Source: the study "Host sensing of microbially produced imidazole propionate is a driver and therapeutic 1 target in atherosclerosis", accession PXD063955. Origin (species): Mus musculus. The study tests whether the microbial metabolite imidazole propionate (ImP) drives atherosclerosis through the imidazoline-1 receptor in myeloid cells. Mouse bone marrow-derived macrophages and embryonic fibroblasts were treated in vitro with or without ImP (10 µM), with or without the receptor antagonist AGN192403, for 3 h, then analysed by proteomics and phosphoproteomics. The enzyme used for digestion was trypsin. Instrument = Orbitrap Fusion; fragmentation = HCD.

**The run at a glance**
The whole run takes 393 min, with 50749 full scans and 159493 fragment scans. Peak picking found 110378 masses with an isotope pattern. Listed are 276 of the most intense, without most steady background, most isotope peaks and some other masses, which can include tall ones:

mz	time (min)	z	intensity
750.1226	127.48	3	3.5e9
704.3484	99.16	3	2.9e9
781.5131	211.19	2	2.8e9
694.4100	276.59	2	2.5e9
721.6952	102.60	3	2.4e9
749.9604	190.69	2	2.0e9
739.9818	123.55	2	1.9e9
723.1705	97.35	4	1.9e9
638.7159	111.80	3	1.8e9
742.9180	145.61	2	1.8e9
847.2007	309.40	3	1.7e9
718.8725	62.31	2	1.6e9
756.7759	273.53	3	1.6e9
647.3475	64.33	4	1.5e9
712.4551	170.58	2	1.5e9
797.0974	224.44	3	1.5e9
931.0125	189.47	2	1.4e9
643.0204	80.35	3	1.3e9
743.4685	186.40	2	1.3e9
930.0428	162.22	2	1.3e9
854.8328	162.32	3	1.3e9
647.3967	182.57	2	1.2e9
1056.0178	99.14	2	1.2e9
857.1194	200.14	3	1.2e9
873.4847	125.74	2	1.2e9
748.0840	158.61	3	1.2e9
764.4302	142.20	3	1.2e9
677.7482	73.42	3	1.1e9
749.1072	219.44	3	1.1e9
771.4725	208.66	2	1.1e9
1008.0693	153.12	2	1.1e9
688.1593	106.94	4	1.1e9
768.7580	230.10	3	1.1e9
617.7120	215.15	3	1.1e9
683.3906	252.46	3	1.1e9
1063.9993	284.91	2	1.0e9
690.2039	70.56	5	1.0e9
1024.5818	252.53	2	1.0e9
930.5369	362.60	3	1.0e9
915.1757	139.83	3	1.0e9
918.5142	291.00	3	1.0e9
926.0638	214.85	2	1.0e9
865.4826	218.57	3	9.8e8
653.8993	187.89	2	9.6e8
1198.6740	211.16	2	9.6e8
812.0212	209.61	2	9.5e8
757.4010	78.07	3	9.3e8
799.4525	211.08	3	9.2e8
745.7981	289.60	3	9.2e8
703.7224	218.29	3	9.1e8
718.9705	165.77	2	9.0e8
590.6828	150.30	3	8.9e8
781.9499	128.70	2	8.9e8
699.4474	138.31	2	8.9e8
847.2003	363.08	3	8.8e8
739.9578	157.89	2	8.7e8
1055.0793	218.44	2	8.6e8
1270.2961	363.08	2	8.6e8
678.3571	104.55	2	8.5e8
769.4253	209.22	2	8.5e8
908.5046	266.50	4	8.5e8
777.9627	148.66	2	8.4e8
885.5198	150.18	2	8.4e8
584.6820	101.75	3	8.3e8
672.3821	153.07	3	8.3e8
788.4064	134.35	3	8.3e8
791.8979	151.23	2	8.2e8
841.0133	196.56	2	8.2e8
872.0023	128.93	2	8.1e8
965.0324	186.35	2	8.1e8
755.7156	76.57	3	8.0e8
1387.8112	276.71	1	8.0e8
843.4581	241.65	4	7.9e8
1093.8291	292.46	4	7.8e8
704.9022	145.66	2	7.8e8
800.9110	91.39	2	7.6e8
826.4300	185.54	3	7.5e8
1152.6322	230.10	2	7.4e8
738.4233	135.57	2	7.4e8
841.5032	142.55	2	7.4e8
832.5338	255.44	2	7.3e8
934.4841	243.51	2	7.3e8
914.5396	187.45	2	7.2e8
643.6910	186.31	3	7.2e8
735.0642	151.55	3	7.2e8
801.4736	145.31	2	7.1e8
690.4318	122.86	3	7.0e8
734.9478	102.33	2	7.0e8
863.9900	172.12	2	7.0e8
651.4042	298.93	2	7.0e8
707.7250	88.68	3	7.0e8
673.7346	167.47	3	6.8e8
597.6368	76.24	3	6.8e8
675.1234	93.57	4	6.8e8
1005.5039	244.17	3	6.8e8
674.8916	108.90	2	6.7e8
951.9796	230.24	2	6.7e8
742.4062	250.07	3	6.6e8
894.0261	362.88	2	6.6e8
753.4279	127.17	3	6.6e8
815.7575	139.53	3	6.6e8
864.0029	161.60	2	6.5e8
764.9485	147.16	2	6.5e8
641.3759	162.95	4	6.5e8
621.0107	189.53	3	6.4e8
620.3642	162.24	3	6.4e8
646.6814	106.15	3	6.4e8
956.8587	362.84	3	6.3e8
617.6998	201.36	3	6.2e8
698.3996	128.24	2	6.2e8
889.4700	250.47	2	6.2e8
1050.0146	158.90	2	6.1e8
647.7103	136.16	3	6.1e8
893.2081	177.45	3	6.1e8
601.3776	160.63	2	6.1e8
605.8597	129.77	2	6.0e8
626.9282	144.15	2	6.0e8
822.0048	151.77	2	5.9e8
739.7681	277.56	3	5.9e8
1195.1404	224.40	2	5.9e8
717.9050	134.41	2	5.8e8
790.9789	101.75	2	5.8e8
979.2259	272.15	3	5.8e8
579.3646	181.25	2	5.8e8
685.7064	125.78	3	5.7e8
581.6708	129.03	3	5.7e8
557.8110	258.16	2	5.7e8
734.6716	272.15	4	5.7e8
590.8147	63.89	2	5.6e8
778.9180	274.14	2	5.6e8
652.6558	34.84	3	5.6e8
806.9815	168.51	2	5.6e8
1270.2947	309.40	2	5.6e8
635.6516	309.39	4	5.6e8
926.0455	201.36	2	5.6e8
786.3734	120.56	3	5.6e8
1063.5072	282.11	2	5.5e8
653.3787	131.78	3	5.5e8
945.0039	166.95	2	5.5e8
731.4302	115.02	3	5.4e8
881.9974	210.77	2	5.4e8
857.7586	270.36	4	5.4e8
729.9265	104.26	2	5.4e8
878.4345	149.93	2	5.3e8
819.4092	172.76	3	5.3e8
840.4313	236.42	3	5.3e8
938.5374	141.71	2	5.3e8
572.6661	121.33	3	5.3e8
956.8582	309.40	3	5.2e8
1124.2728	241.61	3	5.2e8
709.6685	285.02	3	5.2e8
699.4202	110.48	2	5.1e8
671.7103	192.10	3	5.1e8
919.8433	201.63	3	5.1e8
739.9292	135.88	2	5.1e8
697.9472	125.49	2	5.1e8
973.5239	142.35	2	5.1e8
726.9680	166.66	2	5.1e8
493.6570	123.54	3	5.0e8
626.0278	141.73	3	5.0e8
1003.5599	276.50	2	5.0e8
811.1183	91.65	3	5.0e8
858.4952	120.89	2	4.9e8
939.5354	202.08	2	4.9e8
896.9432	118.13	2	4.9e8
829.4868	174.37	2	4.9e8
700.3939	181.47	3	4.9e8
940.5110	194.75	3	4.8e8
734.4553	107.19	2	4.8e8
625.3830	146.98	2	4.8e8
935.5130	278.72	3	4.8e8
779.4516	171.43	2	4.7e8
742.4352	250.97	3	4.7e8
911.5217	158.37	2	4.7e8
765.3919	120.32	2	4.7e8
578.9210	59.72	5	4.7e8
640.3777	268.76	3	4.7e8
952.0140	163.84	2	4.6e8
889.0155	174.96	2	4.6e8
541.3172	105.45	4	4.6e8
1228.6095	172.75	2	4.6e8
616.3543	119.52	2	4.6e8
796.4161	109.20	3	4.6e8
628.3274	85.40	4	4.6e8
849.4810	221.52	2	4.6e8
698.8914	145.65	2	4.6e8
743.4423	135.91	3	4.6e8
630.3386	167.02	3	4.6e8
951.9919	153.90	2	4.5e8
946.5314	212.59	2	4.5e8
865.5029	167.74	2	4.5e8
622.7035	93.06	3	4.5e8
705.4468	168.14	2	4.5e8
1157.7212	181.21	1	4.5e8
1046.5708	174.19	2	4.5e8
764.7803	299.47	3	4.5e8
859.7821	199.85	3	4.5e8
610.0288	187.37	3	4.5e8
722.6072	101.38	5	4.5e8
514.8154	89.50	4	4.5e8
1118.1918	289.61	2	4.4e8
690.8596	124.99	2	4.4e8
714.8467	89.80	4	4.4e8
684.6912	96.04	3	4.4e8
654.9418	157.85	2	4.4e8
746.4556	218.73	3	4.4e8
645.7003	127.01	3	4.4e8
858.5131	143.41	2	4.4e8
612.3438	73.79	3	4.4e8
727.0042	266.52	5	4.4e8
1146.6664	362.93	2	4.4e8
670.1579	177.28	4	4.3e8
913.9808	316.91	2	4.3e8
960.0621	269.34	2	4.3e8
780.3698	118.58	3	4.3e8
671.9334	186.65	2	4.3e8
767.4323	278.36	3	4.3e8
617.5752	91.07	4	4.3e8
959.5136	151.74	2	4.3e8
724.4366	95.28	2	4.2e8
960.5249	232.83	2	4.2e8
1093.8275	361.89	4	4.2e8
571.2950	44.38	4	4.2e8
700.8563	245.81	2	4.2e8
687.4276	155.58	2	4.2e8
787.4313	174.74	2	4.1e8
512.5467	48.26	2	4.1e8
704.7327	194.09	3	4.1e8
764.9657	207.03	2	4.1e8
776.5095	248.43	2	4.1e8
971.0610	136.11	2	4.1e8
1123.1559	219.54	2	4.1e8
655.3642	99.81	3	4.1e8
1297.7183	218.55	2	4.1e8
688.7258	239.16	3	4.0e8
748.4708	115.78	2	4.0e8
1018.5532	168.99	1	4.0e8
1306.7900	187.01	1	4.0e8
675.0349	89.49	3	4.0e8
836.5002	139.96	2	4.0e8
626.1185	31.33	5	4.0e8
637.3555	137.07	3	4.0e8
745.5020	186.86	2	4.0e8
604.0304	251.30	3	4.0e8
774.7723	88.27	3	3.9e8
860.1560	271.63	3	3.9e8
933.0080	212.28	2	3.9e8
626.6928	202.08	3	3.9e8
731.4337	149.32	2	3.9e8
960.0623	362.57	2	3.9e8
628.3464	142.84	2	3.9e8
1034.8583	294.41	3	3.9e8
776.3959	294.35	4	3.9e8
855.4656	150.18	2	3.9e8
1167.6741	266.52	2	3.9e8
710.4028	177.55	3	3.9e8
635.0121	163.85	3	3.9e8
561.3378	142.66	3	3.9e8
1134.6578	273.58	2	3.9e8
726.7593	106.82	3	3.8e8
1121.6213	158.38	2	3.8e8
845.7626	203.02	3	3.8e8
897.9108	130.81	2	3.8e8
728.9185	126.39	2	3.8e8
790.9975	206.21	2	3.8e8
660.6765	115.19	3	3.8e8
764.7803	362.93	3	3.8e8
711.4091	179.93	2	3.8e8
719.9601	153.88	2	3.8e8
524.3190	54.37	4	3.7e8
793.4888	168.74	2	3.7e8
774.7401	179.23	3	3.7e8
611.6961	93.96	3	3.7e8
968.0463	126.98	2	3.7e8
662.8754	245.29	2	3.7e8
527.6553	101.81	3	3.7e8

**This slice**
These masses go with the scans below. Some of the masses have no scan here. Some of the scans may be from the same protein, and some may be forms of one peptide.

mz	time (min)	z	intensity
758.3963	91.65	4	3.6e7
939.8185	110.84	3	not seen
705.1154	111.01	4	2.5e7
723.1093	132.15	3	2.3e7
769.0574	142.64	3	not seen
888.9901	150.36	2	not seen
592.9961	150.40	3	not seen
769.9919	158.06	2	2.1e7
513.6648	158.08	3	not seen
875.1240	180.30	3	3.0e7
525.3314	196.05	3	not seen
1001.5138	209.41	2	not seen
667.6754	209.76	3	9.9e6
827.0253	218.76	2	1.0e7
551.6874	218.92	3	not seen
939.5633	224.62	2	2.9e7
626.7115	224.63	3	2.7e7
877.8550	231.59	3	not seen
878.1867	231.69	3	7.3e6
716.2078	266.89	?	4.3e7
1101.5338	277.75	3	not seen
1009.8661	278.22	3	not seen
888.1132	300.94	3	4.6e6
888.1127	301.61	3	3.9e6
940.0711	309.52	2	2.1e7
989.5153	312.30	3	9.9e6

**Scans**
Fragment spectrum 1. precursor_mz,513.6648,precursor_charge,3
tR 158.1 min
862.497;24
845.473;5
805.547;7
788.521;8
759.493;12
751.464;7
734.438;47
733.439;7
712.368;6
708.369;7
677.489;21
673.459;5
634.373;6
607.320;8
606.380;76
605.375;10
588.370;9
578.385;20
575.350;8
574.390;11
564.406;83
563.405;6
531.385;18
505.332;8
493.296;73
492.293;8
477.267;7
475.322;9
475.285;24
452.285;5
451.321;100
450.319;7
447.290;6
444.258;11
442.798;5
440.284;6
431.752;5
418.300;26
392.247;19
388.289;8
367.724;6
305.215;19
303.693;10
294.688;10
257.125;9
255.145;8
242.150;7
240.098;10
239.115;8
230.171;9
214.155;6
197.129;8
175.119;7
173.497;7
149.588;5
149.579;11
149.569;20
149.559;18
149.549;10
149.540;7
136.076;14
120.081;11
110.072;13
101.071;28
Leading candidate: (tmtpro)-STLQQLLK(tmtpro) - near certain, 99%
Source protein: Condensin complex subunit 1 (Ncapd2, Q8K2Z4)
Matched peaks: immonium Q 101.071, LQ-CO internal 214.155, LQ internal 242.150, QQ internal 257.125, whole tag 305.215, b1 392.247, y1 451.321, b2-H2O 475.285, b2 493.296, y2 564.406, a3 578.385, b3-H2O 588.370, b3 606.380, y3 677.489, b4 734.438, y4-NH3 788.521, y4 805.547, b5-NH3 845.473, b5 862.497

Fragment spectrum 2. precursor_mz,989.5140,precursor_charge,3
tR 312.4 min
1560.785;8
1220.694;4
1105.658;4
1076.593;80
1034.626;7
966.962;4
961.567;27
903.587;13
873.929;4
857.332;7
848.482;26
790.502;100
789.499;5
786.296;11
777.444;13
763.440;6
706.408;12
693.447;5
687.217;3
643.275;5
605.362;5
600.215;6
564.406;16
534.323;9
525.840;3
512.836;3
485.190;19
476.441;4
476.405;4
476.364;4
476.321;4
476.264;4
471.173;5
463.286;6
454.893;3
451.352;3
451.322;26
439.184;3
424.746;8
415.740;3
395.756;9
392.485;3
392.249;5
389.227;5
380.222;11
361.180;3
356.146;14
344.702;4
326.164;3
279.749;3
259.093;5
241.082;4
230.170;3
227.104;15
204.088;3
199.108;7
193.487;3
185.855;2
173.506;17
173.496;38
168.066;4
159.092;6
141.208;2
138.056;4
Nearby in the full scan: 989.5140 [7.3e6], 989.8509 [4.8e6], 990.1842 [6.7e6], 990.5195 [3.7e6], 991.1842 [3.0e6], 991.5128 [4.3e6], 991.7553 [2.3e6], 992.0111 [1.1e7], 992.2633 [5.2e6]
Leading candidate: (tmtpro)-SAAATAALDPEEEWDAMLPELK(tmtpro) - near certain, 99%
Source protein: Condensin complex subunit 1 (Ncapd2, Q8K2Z4)
Matched peaks: immonium W 159.092, PE-CO internal 199.108, PE internal 227.104, EE-H2O internal 241.082, EE internal 259.093, PEE internal 356.146, b1 392.249, y4^2 395.756, y1 451.322, b2 463.286, DPEE internal 471.173, PEEE internal 485.190, b3 534.323, y2 564.406, b4 605.362, y3 693.447, b5 706.408, b6 777.444, PEEEWD internal 786.296, y4 790.502, b7 848.482, y5 903.587, b8 961.567, y6 1034.626, b9 1076.593, y7 1105.658, y8 1220.694, b13 1560.785

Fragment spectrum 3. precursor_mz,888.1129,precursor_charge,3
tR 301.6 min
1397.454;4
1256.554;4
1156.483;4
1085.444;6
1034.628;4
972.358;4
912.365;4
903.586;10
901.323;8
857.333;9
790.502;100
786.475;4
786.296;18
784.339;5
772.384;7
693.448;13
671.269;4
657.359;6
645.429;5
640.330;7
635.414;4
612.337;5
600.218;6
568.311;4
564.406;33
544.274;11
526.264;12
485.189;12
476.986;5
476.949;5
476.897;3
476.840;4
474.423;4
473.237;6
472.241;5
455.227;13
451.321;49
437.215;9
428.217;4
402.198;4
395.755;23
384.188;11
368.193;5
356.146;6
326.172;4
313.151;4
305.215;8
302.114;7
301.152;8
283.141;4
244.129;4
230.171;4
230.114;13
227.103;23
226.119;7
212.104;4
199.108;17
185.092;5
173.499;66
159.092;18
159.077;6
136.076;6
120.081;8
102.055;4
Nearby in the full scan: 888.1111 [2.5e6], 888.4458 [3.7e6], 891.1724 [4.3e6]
Against scan 2, the neutral mass is about 304.20 Da lighter. Recurring here: scan 2's y1, y2, y3, y4, y4^2, y5 and y6. Moved by the same mass: that scan's b2 to 159.077, b3 to 230.114, b4 to 301.152, b5 to 402.198, b6 to 473.237.
Leading candidate: SAAATAALDPEEEWDAMLPELK(tmtpro) - near certain, 99%
Source protein: Condensin complex subunit 1 (Ncapd2, Q8K2Z4)
Matched peaks: immonium E 102.055, b2 159.077, immonium W 159.092, PE-CO internal 199.108, b3-H2O 212.104, AAT-H2O internal 226.119, PE internal 227.103, b3 230.114, AAT internal 244.129, b4-H2O 283.141, b4 301.152, WD internal 302.114, whole tag 305.215, LDP internal 326.172, PEE internal 356.146, b5-H2O 384.188, y4^2 395.755, b5 402.198, y1 451.321, b6-H2O 455.227, b6 473.237, PEEE internal 485.189, b7-H2O 526.264, b7 544.274, y2 564.406, b8 657.359, PEEEW internal 671.269, y3 693.448, b9 772.384, PEEEWD internal 786.296, y4 790.502, y5 903.586, y6 1034.628

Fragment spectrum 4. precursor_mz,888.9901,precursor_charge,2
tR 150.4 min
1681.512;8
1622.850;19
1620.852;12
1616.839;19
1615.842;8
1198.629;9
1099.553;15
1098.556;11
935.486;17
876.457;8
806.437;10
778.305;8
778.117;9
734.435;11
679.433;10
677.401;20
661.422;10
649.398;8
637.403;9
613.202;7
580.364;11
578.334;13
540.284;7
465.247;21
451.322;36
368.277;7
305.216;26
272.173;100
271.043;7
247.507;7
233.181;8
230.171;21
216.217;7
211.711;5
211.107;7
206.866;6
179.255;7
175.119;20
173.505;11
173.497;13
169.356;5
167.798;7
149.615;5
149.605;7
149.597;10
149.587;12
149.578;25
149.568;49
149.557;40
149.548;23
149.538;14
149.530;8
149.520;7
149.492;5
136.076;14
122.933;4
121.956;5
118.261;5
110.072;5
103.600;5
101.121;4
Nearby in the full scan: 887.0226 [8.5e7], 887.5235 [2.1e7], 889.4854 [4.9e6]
Leading candidate: (tmtpro)-C(cam)LVEEYVEK(tmtpro) - near certain, 99%
Source protein: Mapk-regulated corepressor-interacting protein 1 (Mcrip1, Q3UGS4)
Matched peaks: immonium Y 136.076, whole tag 305.216, y1 451.322, b1 465.247, b2 578.334, y2 580.364, y3-H2O 661.422, b3 677.401, y3 679.433, b4 806.437, b5 935.486, b6 1098.556

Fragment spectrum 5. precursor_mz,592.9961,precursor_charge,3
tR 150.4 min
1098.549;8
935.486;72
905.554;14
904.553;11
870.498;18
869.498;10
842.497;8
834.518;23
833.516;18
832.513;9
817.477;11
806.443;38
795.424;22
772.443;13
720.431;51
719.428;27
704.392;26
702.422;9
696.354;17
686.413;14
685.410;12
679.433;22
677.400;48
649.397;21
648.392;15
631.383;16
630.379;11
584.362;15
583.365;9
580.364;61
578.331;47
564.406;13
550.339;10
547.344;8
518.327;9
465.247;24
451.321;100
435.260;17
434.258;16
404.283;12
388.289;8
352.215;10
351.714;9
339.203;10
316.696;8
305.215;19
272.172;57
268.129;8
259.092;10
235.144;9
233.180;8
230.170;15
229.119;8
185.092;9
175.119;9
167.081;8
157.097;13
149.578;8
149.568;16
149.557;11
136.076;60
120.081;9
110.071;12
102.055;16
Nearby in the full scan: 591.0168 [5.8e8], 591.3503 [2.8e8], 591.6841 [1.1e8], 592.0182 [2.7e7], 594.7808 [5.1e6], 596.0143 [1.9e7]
The same neutral mass as scan 4, at another charge and at about the same time. The peaks in common include that scan's b2, b3, b4, b5, b6, y1, y2 and y3.
Leading candidate: (tmtpro)-C(cam)LVEEYVEK(tmtpro) - near certain, 99%
Source protein: Mapk-regulated corepressor-interacting protein 1 (Mcrip1, Q3UGS4)
Matched peaks: immonium E 102.055, immonium Y 136.076, VE internal 229.119, EE internal 259.092, whole tag 305.215, y1 451.321, b1 465.247, a2 550.339, b2 578.331, y2 580.364, b3 677.400, y3 679.433, b4 806.443, y4 842.497, b5 935.486, b6 1098.549

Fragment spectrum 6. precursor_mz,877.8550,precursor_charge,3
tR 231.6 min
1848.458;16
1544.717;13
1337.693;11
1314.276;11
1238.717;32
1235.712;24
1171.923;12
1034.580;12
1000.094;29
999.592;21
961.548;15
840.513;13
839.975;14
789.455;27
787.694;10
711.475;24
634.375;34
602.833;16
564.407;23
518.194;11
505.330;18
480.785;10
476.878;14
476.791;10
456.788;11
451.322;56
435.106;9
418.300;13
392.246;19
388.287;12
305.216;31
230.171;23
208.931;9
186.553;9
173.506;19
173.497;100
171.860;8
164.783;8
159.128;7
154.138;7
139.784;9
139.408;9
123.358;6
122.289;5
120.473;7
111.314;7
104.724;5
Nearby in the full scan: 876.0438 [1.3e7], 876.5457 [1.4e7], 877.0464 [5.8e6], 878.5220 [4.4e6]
Leading candidate: (tmtpro)-SIEPGLK(tmtpro)EDTLEFLK(tmtpro) - near certain, 99%
Source protein: Condensin complex subunit 1 (Ncapd2, Q8K2Z4)
Matched peaks: whole tag 305.216, b1 392.246, y1 451.322, b2 505.330, y2 564.407, b3 634.375, y3 711.475, b9^2 789.455, b10^2 839.975, y4 840.513, y12^2 999.592, y12^2 isotope 1000.094, b13^2 1034.580

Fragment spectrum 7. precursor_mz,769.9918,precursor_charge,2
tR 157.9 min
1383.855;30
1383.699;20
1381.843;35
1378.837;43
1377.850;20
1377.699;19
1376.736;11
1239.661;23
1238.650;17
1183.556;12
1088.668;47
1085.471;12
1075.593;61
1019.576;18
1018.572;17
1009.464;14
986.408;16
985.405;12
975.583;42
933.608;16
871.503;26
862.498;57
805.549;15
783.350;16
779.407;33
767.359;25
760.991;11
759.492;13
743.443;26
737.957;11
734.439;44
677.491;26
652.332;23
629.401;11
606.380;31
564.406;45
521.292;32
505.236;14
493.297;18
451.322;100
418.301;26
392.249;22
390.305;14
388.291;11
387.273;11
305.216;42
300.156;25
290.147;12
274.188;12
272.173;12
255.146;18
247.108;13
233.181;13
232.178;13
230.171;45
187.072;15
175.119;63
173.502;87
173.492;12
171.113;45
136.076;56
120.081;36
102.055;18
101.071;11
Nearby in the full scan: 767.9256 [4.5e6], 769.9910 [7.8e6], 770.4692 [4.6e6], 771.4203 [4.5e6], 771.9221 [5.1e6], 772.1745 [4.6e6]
The same neutral mass as scan 1, in a different charge state and at about the same time. Shared peaks include scan 1's b2, b3, b4, b5, y1, y2, y3 and y4.
Leading candidate: (tmtpro)-STLQQLLK(tmtpro) - near certain, 99%
Source protein: Condensin complex subunit 1 (Ncapd2, Q8K2Z4)
Matched peaks: immonium Q 101.071, whole tag 305.216, b1 392.249, y1 451.322, b2 493.297, y2 564.406, b3 606.380, y3 677.491, b4 734.439, parent-H2O^2 760.991, y4 805.549, b5 862.498, y5 933.608, b6 975.583, b7 1088.668

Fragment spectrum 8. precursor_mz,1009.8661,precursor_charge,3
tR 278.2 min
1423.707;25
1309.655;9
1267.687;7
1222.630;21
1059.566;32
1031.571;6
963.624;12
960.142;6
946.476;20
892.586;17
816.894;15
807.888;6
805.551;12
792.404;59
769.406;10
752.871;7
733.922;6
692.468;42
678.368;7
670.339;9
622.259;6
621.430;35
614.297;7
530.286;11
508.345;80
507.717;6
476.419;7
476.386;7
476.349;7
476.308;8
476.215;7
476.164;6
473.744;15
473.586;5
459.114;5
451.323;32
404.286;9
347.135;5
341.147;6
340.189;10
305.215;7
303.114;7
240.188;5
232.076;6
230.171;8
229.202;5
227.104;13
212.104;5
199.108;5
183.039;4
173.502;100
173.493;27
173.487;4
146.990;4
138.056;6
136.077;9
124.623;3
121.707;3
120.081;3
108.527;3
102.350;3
Leading candidate: (tmtpro)-VC(cam)NNPGLYSNPELC(cam)AAASLALGK(tmtpro) - near certain, 99%
Source protein: Condensin complex subunit 1 (Ncapd2, Q8K2Z4)
Matched peaks: immonium Y 136.077, PE-CO internal 199.108, NP internal 212.104, PE internal 227.104, C(cam)A internal 232.076, C(cam)AA internal 303.114, whole tag 305.215, PEL internal 340.189, NPE internal 341.147, b1 404.286, y1 451.323, y2 508.345, y3 621.430, b3 678.368, y4 692.468, b4 792.404, y5 805.551, y6 892.586, b6 946.476, y7 963.624, a7 1031.571, b7 1059.566, b8 1222.630, b9 1309.655, b10 1423.707

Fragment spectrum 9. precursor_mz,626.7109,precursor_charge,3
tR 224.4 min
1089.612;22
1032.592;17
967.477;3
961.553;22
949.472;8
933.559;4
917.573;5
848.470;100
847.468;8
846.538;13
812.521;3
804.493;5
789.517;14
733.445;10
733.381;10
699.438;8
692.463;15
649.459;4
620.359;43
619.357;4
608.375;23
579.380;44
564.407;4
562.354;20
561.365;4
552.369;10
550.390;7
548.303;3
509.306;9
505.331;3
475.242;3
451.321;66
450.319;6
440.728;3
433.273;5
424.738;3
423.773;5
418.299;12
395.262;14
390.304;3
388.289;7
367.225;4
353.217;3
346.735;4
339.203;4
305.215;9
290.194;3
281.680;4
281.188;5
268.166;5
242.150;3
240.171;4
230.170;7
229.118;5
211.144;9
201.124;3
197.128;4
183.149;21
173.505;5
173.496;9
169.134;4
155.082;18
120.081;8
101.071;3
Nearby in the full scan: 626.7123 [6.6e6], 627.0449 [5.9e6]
Leading candidate: (tmtpro)-LSDIDLAGPLQK(tmtpro) - near certain, 99%
Source protein: Condensin complex subunit 1 (Ncapd2, Q8K2Z4)
Matched peaks: immonium Q 101.071, GP internal 155.082, PL-CO internal 183.149, DI-CO internal 201.124, PL internal 211.144, DI internal 229.118, LQ internal 242.150, GPL internal 268.166, y2-NH3^2 281.680, y2^2 290.194, whole tag 305.215, PLQ internal 339.203, y3^2 346.735, a1 390.304, y4^2 395.262, b1 418.299, y5^2 423.773, y1 451.321, b2 505.331, y2-H2O 561.365, y2-NH3 562.354, y2 579.380, b3 620.359, y3 692.463, b4 733.445, y4 789.517, y5 846.538, b5 848.470, y6 917.573, a6 933.559, b6 961.553, b7 1032.592, b8 1089.612
Probable co-eluting peptide: (tmtpro)-QDGQFSVLFTK(tmtpro)/3 at m/z 626.69, with b2 548.303, y2 552.369, y3 699.438, b4 733.381, y4 812.521, b6 967.477

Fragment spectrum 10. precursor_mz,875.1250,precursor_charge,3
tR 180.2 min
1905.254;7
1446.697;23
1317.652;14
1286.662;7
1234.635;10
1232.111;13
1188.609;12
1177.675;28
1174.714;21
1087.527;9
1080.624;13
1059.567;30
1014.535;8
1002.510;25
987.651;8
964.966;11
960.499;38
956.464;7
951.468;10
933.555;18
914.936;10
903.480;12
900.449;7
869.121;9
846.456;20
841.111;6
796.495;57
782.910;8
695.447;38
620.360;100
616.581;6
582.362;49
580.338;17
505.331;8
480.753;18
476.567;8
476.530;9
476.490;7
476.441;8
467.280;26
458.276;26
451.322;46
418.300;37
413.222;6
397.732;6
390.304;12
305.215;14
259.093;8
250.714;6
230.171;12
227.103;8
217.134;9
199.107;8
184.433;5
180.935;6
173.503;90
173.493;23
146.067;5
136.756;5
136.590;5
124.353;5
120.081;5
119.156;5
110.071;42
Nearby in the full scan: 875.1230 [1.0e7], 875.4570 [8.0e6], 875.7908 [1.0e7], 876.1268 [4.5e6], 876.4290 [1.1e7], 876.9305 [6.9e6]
Leading candidate: (tmtpro)-LSDPEGGVEEEPFHTIMK(tmtpro) - near certain, 99%
Source protein: Condensin complex subunit 1 (Ncapd2, Q8K2Z4)
Matched peaks: immonium H 110.071, immonium F 120.081, PE-CO internal 199.107, PE internal 227.103, EE internal 259.093, whole tag 305.215, a1 390.304, b1 418.300, y1 451.322, y5-H2O^2 458.276, y5^2 467.280, b2 505.331, y7-H2O^2 580.338, y2 582.362, b3 620.360, y3 695.447, y10^2 782.910, y4 796.495, b5 846.456, parent-H2O^3 869.121, b6 903.480, y5 933.555, b7 960.499, b15^2 964.966, y15^2 1002.510, b8 1059.567, y6 1080.624, y7 1177.675, b9 1188.609, b10 1317.652, b11 1446.697

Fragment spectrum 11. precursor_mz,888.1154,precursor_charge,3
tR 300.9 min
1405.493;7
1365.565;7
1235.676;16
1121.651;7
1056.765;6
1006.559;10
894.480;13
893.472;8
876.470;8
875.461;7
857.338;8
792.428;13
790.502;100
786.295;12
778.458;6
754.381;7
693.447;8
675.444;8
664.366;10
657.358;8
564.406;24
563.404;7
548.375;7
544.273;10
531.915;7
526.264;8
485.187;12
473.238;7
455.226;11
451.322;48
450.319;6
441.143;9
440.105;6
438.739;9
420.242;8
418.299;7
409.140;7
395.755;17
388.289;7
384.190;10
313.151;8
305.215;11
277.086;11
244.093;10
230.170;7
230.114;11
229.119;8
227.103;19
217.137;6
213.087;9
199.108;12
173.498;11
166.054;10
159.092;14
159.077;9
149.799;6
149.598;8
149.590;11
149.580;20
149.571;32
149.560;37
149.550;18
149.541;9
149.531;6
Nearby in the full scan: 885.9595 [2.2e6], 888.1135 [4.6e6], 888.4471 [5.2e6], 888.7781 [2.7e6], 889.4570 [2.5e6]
Same precursor as scan 3. Shared peaks include scan 3's b6, b7, b8, y1, y2, y3, y4 and y4^2.
Leading candidate: SAAATAALDPEEEWDAMLPELK(tmtpro) - very likely, 90%
Source protein: Condensin complex subunit 1 (Ncapd2, Q8K2Z4)
Matched peaks: b2 159.077, immonium W 159.092, b3 230.114, whole tag 305.215, b5-H2O 384.190, y4^2 395.755, y1 451.322, b6-H2O 455.226, b6 473.238, PEEE internal 485.187, b7-H2O 526.264, b7 544.273, y2 564.406, b8 657.358, y3-H2O 675.444, y3 693.447, b9-H2O 754.381, PEEEWD internal 786.295, y4 790.502

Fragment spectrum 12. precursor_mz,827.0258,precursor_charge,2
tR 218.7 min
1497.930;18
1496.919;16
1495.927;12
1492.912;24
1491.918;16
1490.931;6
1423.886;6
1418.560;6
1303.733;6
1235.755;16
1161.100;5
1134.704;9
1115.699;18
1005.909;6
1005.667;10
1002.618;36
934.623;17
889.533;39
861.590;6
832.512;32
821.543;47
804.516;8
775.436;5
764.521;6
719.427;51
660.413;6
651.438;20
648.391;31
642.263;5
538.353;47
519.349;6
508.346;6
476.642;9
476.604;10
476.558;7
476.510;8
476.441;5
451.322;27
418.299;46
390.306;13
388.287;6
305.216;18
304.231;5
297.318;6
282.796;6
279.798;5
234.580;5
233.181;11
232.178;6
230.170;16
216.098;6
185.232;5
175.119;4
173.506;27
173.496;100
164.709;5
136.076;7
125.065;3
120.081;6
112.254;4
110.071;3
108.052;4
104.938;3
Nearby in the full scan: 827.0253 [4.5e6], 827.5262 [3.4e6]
Leading candidate: (tmtpro)-ITEAIGIISK(tmtpro) - near certain, 99%
Source protein: Condensin complex subunit 1 (Ncapd2, Q8K2Z4)
Matched peaks: whole tag 305.216, a1 390.306, b1 418.299, y1 451.322, b2 519.349, y2 538.353, b3 648.391, y3 651.438, b4 719.427, y4 764.521, y5-NH3 804.516, y5 821.543, b5 832.512, b6 889.533, y6 934.623, b7 1002.618, y7 1005.667, b8 1115.699, y8 1134.704, y9 1235.755

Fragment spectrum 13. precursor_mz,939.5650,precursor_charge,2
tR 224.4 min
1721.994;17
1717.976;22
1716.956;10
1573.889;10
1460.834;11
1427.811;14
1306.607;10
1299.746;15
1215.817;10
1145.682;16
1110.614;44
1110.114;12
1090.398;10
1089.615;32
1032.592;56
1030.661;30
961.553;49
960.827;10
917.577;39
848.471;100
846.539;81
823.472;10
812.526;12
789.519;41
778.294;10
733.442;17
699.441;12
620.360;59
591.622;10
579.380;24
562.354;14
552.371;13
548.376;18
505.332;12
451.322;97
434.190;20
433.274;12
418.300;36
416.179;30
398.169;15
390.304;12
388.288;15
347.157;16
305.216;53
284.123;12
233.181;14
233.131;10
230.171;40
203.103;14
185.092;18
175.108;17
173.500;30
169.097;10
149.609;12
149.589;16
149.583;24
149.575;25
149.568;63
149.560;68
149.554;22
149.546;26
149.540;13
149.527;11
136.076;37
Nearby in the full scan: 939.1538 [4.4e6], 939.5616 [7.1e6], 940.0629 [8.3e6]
The same neutral mass as scan 9, at another charge and at about the same time. Recurring here: scan 9's b6, b7, b8, y1, y2, y4, y5 and y6.
Leading candidate: (tmtpro)-LSDIDLAGPLQK(tmtpro) - near certain, 99%
Source protein: Condensin complex subunit 1 (Ncapd2, Q8K2Z4)
Matched peaks: whole tag 305.216, a1 390.304, b1 418.300, y1 451.322, b2 505.332, y2-NH3 562.354, y2 579.380, b3 620.360, b4 733.442, y4 789.519, y5 846.539, b5 848.471, y6 917.577, b6 961.553, y7 1030.661, b7 1032.592, b8 1089.615, y8 1145.682, b10 1299.746, b11 1427.811, y11 1460.834

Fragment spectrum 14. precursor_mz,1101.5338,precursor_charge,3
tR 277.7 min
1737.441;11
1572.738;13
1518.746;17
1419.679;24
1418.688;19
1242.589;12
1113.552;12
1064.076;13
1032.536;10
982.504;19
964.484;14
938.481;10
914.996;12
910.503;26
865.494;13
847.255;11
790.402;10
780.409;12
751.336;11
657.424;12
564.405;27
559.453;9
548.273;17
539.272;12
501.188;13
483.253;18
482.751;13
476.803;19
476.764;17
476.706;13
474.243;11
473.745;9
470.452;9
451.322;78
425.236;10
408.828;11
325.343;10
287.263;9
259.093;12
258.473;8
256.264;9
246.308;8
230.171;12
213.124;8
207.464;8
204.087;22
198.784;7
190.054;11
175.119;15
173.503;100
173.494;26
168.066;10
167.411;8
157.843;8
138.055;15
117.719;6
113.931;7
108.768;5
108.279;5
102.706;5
Leading candidate: (tmtpro)-TASSETTMEEELGLVGGATADDTEAELIR as its M+2 isotope - very likely, 90%
Source protein: Condensin complex subunit 1 (Ncapd2, Q8K2Z4)
Matched peaks: y1 175.119, y8^2 473.745, y8^2 isotope 474.243, b5 780.409, b7-H2O 964.484, b7 982.504, b8 1113.552, b9 1242.589, y14 1418.688, y14 isotope 1419.679

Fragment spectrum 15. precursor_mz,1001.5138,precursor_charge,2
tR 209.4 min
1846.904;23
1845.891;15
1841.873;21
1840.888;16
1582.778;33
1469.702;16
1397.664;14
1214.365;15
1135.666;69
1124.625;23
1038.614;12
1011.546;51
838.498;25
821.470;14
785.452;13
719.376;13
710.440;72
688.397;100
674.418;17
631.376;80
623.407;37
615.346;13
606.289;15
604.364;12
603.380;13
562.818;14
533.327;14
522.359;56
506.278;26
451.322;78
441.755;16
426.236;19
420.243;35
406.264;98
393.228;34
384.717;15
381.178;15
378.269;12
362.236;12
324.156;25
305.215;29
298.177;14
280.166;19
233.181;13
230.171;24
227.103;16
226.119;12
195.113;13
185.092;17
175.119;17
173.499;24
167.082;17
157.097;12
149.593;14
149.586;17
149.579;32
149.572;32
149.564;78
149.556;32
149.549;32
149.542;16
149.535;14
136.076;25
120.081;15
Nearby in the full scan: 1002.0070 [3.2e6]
Leading candidate: (tmtpro)-DLAYC(cam)MSQLPLTER as its M+1 isotope - toss-up, 60% or something else - toss-up, 40%
Source protein: Condensin complex subunit 1 (Ncapd2, Q8K2Z4), if the peptide is right
Matched peaks: immonium Y 136.076, y1 175.119, whole tag 305.215, b1 420.243, b2 533.327, b3 604.364, y5 615.346, y11 1397.664

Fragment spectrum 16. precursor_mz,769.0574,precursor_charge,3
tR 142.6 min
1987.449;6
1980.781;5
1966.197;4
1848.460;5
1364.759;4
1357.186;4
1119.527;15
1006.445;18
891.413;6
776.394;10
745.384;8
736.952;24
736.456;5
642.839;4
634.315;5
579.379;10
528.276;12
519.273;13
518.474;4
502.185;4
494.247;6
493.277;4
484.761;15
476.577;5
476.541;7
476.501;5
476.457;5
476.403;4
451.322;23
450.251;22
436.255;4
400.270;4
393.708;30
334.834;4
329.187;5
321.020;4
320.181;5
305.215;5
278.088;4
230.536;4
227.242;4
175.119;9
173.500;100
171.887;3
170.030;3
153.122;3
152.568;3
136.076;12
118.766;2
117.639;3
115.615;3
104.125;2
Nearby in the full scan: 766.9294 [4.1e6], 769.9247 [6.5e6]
Leading candidate: (tmtpro)-HSQELSSILDDAALSGSDR - near certain, 99%
Source protein: Condensin complex subunit 1 (Ncapd2, Q8K2Z4)
Matched peaks: y1 175.119, whole tag 305.215, b3-H2O^2 320.181, b3^2 329.187, b4^2 393.708, b5^2 450.251, b6-H2O^2 484.761, b7-H2O^2 528.276, y6 634.315, y8 776.394, y9 891.413, y10 1006.445, y11 1119.527

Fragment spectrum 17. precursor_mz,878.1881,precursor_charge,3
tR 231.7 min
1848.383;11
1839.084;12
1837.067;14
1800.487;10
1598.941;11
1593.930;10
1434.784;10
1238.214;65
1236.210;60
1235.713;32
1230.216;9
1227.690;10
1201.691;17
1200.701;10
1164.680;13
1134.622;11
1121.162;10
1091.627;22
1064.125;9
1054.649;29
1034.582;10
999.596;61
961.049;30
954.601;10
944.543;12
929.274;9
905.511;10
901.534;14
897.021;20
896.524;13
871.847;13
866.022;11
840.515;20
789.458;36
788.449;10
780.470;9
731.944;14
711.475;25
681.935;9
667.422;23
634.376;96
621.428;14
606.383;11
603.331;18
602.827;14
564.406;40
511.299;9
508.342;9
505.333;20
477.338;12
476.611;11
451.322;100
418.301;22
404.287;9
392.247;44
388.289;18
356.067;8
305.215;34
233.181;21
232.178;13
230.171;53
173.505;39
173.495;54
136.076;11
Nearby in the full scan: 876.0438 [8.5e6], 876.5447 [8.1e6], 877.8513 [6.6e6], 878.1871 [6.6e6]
Leading candidate: (tmtpro)-SIEPGLK(tmtpro)EDTLEFLK(tmtpro) as its M+1 isotope - near certain, 99%
Source protein: Condensin complex subunit 1 (Ncapd2, Q8K2Z4)
Matched peaks: whole tag 305.215, b1 392.247, y1 451.322, a2 477.338, b2 505.333, y2 564.406, a3 606.383, b3 634.376, b7^2 667.422, y3 711.475, b8^2 731.944, b5 788.449, b9^2 789.458, y4 840.515, y9^2 866.022, parent-H2O^3 871.847, b11^2 896.524, b11^2 isotope 897.021, b6 901.534, PGLK(tmtpro)ED internal 944.543, b12^2 961.049, y12^2 999.596, b13^2 1034.582, y6 1054.649, y13^2 1064.125

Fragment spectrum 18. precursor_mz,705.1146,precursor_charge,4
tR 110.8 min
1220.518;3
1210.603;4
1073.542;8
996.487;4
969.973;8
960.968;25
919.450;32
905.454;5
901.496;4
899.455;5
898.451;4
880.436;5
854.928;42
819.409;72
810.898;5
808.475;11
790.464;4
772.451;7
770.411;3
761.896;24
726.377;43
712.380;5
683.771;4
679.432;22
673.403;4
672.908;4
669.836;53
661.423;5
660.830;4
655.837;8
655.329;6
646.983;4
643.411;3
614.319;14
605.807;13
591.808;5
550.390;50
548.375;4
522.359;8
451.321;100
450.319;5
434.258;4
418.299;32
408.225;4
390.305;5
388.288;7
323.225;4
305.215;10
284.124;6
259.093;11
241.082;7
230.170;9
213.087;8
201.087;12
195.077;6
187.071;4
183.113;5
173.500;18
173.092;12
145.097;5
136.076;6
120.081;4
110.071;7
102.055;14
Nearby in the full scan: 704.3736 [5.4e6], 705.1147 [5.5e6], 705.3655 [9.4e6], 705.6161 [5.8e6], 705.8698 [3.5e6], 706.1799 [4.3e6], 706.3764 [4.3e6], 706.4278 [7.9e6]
Leading candidate: (tmtpro)-LPQEEGDHQIADAETAEEVK(tmtpro) - near certain, 99%
Source protein: Condensin complex subunit 1 (Ncapd2, Q8K2Z4)
Matched peaks: immonium E 102.055, immonium H 110.071, TA-CO internal 145.097, TA internal 173.092, EG internal 187.071, AE internal 201.087, EE-H2O internal 241.082, EE internal 259.093, whole tag 305.215, a1 390.305, b1 418.299, y1 451.321, y2 550.390, b8^2 605.807, b3 643.411, b9-H2O^2 660.830, y3-H2O 661.423, b9^2 669.836, y3 679.432, b10^2 726.377, b11^2 761.896, b4 772.451, y4-H2O 790.464, y4 808.475, b12-NH3^2 810.898, b12^2 819.409, b13^2 854.928, b5 901.496, b14^2 919.450, b15-H2O^2 960.968, b15^2 969.973, b16-H2O^2 996.487, b7 1073.542, b8 1210.603

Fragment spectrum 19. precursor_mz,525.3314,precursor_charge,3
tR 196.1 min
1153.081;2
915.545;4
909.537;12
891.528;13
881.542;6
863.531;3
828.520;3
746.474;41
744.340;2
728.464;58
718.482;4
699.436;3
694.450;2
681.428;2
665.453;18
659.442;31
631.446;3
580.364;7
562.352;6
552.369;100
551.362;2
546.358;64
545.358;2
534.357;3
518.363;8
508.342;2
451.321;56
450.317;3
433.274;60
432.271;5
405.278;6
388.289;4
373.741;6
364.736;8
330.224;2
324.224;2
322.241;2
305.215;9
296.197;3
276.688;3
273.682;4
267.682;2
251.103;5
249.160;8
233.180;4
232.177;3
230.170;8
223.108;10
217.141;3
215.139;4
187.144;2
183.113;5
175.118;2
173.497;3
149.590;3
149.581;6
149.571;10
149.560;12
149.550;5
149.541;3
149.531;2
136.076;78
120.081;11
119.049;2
Leading candidate: (tmtpro)-QLLSYITK(tmtpro) - near certain, 99%
Source protein: Condensin complex subunit 1 (Ncapd2, Q8K2Z4)
Matched peaks: immonium Y 136.076, IT-CO internal 187.144, IT internal 215.139, SY-CO internal 223.108, SY internal 251.103, y2-H2O^2 267.682, y2^2 276.688, whole tag 305.215, y3-H2O^2 324.224, a1 405.278, b1 433.274, y1 451.321, a2 518.363, y2-H2O 534.357, b2 546.358, y2 552.369, y7-H2O^2 562.352, a3 631.446, b3 659.442, y3 665.453, a4 718.482, b4-H2O 728.464, b4 746.474, y4 828.520, a5 881.542, b5-H2O 891.528, b5 909.537, y5 915.545

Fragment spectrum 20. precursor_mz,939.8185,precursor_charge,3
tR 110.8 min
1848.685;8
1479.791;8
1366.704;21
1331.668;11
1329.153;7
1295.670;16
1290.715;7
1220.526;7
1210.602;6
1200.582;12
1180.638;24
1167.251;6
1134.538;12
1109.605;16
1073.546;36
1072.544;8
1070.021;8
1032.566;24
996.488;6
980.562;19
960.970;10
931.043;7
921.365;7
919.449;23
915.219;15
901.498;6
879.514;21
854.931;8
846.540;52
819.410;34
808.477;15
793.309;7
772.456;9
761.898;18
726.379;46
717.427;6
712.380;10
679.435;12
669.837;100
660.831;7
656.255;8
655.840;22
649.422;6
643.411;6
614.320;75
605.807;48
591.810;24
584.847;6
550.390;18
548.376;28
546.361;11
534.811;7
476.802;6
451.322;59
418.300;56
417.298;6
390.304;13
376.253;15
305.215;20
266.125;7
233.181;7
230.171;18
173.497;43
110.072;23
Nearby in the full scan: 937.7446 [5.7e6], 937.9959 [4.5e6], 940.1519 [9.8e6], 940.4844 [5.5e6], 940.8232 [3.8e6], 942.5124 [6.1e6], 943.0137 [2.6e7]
Same neutral mass as scan 18, in a different charge state and at about the same time. The peaks in common include that scan's b11^2, b12^2, b13^2, b14^2, y1, y2, y3 and y4.
Leading candidate: (tmtpro)-LPQEEGDHQIADAETAEEVK(tmtpro) - near certain, 99%
Source protein: Condensin complex subunit 1 (Ncapd2, Q8K2Z4)
Matched peaks: immonium H 110.072, HQ internal 266.125, whole tag 305.215, a1 390.304, b1 418.300, y1 451.322, y2 550.390, b8^2 605.807, b3 643.411, PQEEGD internal 656.255, b9-H2O^2 660.831, b9^2 669.837, y3 679.435, b10^2 726.379, b11^2 761.898, b4 772.456, y4 808.477, b12^2 819.410, b13^2 854.931, y5 879.514, b5 901.498, b14^2 919.449, b15-H2O^2 960.970, y6 980.562, b16-H2O^2 996.488, b17^2 1070.021, b7 1073.546, y7 1109.605, b18^2 1134.538, y8 1180.638, y19^2 1200.582, b8 1210.602, y9 1295.670, y10 1366.704, y11 1479.791

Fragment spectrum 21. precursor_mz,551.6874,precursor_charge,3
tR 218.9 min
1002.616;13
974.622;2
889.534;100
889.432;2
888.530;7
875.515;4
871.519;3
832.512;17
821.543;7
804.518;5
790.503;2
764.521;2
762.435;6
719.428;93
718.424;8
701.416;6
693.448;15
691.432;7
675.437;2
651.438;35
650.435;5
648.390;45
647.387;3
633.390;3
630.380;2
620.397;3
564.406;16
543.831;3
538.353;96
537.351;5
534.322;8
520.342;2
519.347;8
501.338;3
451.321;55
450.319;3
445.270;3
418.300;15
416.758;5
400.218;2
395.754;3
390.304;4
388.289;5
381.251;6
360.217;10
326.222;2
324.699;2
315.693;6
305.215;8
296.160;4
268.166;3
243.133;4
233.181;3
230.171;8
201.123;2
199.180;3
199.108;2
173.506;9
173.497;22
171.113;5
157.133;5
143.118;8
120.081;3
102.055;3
The same neutral mass as scan 12, in a different charge state and at about the same time. The peaks in common include that scan's b5, b6, b7, y1, y2, y3, y4 and y5.
Leading candidate: (tmtpro)-ITEAIGIISK(tmtpro) - near certain, 99%
Source protein: Condensin complex subunit 1 (Ncapd2, Q8K2Z4)
Matched peaks: immonium E 102.055, IG-CO internal 143.118, IG internal 171.113, IS internal 201.123, whole tag 305.215, y3^2 326.222, a1 390.304, b1 418.300, y1 451.321, b2-H2O 501.338, b2 519.347, y2-H2O 520.342, y2 538.353, a3 620.397, b3-H2O 630.380, b3 648.390, y3 651.438, a4 691.432, b4-H2O 701.416, b4 719.428, y4 764.521, y5-NH3 804.518, y5 821.543, b5 832.512, b6-H2O 871.519, b6 889.534, a7 974.622, b7 1002.616

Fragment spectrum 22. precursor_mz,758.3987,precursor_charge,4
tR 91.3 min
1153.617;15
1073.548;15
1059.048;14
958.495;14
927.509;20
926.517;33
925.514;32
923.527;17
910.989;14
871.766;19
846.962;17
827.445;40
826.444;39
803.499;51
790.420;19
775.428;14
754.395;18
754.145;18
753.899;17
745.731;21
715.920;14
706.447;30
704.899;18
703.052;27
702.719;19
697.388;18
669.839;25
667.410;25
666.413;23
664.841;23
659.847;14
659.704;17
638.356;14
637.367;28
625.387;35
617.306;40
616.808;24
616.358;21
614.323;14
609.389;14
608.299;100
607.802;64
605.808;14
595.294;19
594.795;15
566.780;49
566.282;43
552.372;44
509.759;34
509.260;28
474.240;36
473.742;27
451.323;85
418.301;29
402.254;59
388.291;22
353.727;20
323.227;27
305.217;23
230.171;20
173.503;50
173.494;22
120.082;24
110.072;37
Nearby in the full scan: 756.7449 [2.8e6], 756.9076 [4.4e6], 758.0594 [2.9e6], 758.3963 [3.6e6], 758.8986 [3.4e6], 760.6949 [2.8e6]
Against scan 20, the neutral mass is about 213.13 Da heavier. Shared peaks include scan 20's b1, b7, b8^2 and b9^2.
Leading candidate: (tmtpro)-LPQEEGDHQIADAETAEEVK(tmtpro)GR - very likely, 90%
Source protein: Condensin complex subunit 1 (Ncapd2, Q8K2Z4)
Matched peaks: immonium H 110.072, whole tag 305.217, b1 418.301, b8^2 605.808, b9^2 669.839, y10^2 697.388, parent-H2O^4 753.899, parent-NH3^4 754.145, parent-NH3^4 isotope 754.395, y12^2 790.420, y13^2 846.962, y21^3 871.766, y14^2 910.989, b7 1073.548
Probable co-eluting peptide: (tmtpro)-FNAHGDANTIVC(cam)NTK(tmtpro)/3 at m/z 757.40, with y1 451.323, y2 552.372, b3 637.367, y3 666.413, y4 826.444, y5 925.514

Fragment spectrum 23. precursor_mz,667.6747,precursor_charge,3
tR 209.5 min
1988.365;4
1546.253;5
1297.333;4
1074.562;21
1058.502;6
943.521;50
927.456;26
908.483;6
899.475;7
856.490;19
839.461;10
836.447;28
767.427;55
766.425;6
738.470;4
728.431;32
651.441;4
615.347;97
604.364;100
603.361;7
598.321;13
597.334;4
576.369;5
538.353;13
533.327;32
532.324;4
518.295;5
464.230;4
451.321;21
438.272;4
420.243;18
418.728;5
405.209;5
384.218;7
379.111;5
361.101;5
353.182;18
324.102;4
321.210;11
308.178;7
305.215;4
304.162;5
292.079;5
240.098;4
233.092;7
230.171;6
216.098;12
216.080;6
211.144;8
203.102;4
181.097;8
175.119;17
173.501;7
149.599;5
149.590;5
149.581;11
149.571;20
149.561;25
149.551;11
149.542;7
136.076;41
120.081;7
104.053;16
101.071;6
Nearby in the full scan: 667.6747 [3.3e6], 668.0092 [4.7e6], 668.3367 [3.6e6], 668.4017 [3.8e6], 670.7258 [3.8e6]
Leading candidate: (tmtpro)-DLAYC(cam)MSQLPLTER - near certain, 99%
Source protein: Condensin complex subunit 1 (Ncapd2, Q8K2Z4)
Matched peaks: immonium Q 101.071, immonium M 104.053, immonium Y 136.076, y1 175.119, LP internal 211.144, SQ internal 216.098, C(cam)M internal 292.079, y2 304.162, whole tag 305.215, y5^2 308.178, YC(cam) internal 324.102, C(cam)MS-H2O internal 361.101, C(cam)MS internal 379.111, y3 405.209, b1 420.243, y4 518.295, b2 533.327, a3 576.369, y5-H2O 597.334, y5-NH3 598.321, b3 604.364, y5 615.347, y6 728.431, b4 767.427, y7-NH3 839.461, y7 856.490, b5 927.456, y8 943.521, b6 1058.502, y9 1074.562

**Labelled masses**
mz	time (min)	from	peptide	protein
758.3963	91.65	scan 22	(tmtpro)-LPQEEGDHQIADAETAEEVK(tmtpro)GR	Ncapd2
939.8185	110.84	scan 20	(tmtpro)-LPQEEGDHQIADAETAEEVK(tmtpro)	Ncapd2
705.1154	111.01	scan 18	(tmtpro)-LPQEEGDHQIADAETAEEVK(tmtpro)	Ncapd2
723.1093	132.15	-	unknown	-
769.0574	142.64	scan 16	(tmtpro)-HSQELSSILDDAALSGSDR	Ncapd2
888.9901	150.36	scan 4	(tmtpro)-C(cam)LVEEYVEK(tmtpro)	Mcrip1
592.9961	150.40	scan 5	(tmtpro)-C(cam)LVEEYVEK(tmtpro)	Mcrip1
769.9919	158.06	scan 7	(tmtpro)-STLQQLLK(tmtpro)	Ncapd2
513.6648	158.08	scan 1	(tmtpro)-STLQQLLK(tmtpro)	Ncapd2
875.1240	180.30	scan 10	(tmtpro)-LSDPEGGVEEEPFHTIMK(tmtpro)	Ncapd2
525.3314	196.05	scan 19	(tmtpro)-QLLSYITK(tmtpro)	Ncapd2
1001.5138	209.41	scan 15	(tmtpro)-DLAYC(cam)MSQLPLTER as its M+1 isotope (uncertain)	Ncapd2, if the peptide is right
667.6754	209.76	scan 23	(tmtpro)-DLAYC(cam)MSQLPLTER	Ncapd2
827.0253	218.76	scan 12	(tmtpro)-ITEAIGIISK(tmtpro)	Ncapd2
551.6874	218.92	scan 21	(tmtpro)-ITEAIGIISK(tmtpro)	Ncapd2
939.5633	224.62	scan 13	(tmtpro)-LSDIDLAGPLQK(tmtpro)	Ncapd2
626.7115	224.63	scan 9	(tmtpro)-LSDIDLAGPLQK(tmtpro)	Ncapd2
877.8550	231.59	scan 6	(tmtpro)-SIEPGLK(tmtpro)EDTLEFLK(tmtpro)	Ncapd2
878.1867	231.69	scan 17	(tmtpro)-SIEPGLK(tmtpro)EDTLEFLK(tmtpro) as its M+1 isotope	Ncapd2
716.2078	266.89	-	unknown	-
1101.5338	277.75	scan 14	(tmtpro)-TASSETTMEEELGLVGGATADDTEAELIR as its M+2 isotope	Ncapd2
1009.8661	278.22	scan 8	(tmtpro)-VC(cam)NNPGLYSNPELC(cam)AAASLALGK(tmtpro)	Ncapd2
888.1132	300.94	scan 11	SAAATAALDPEEEWDAMLPELK(tmtpro)	Ncapd2
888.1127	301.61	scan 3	SAAATAALDPEEEWDAMLPELK(tmtpro)	Ncapd2
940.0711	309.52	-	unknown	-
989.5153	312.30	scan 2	(tmtpro)-SAAATAALDPEEEWDAMLPELK(tmtpro)	Ncapd2

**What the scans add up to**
- Scans 1, 2, 3, 6, 7, 8, 9, 10, 11, 12, 13, 14, 16, 17, 18, 19, 20, 21, 22 and 23: 13 peptides of Condensin complex subunit 1 (Ncapd2, Q8K2Z4). These scans cover residues 72-86, 92-110, 441-452, 466-517, 624-633, 959-987, 1011-1033, 1164-1189 and 1215-1228 of its 1392 residues. Scan 15 may belong here too.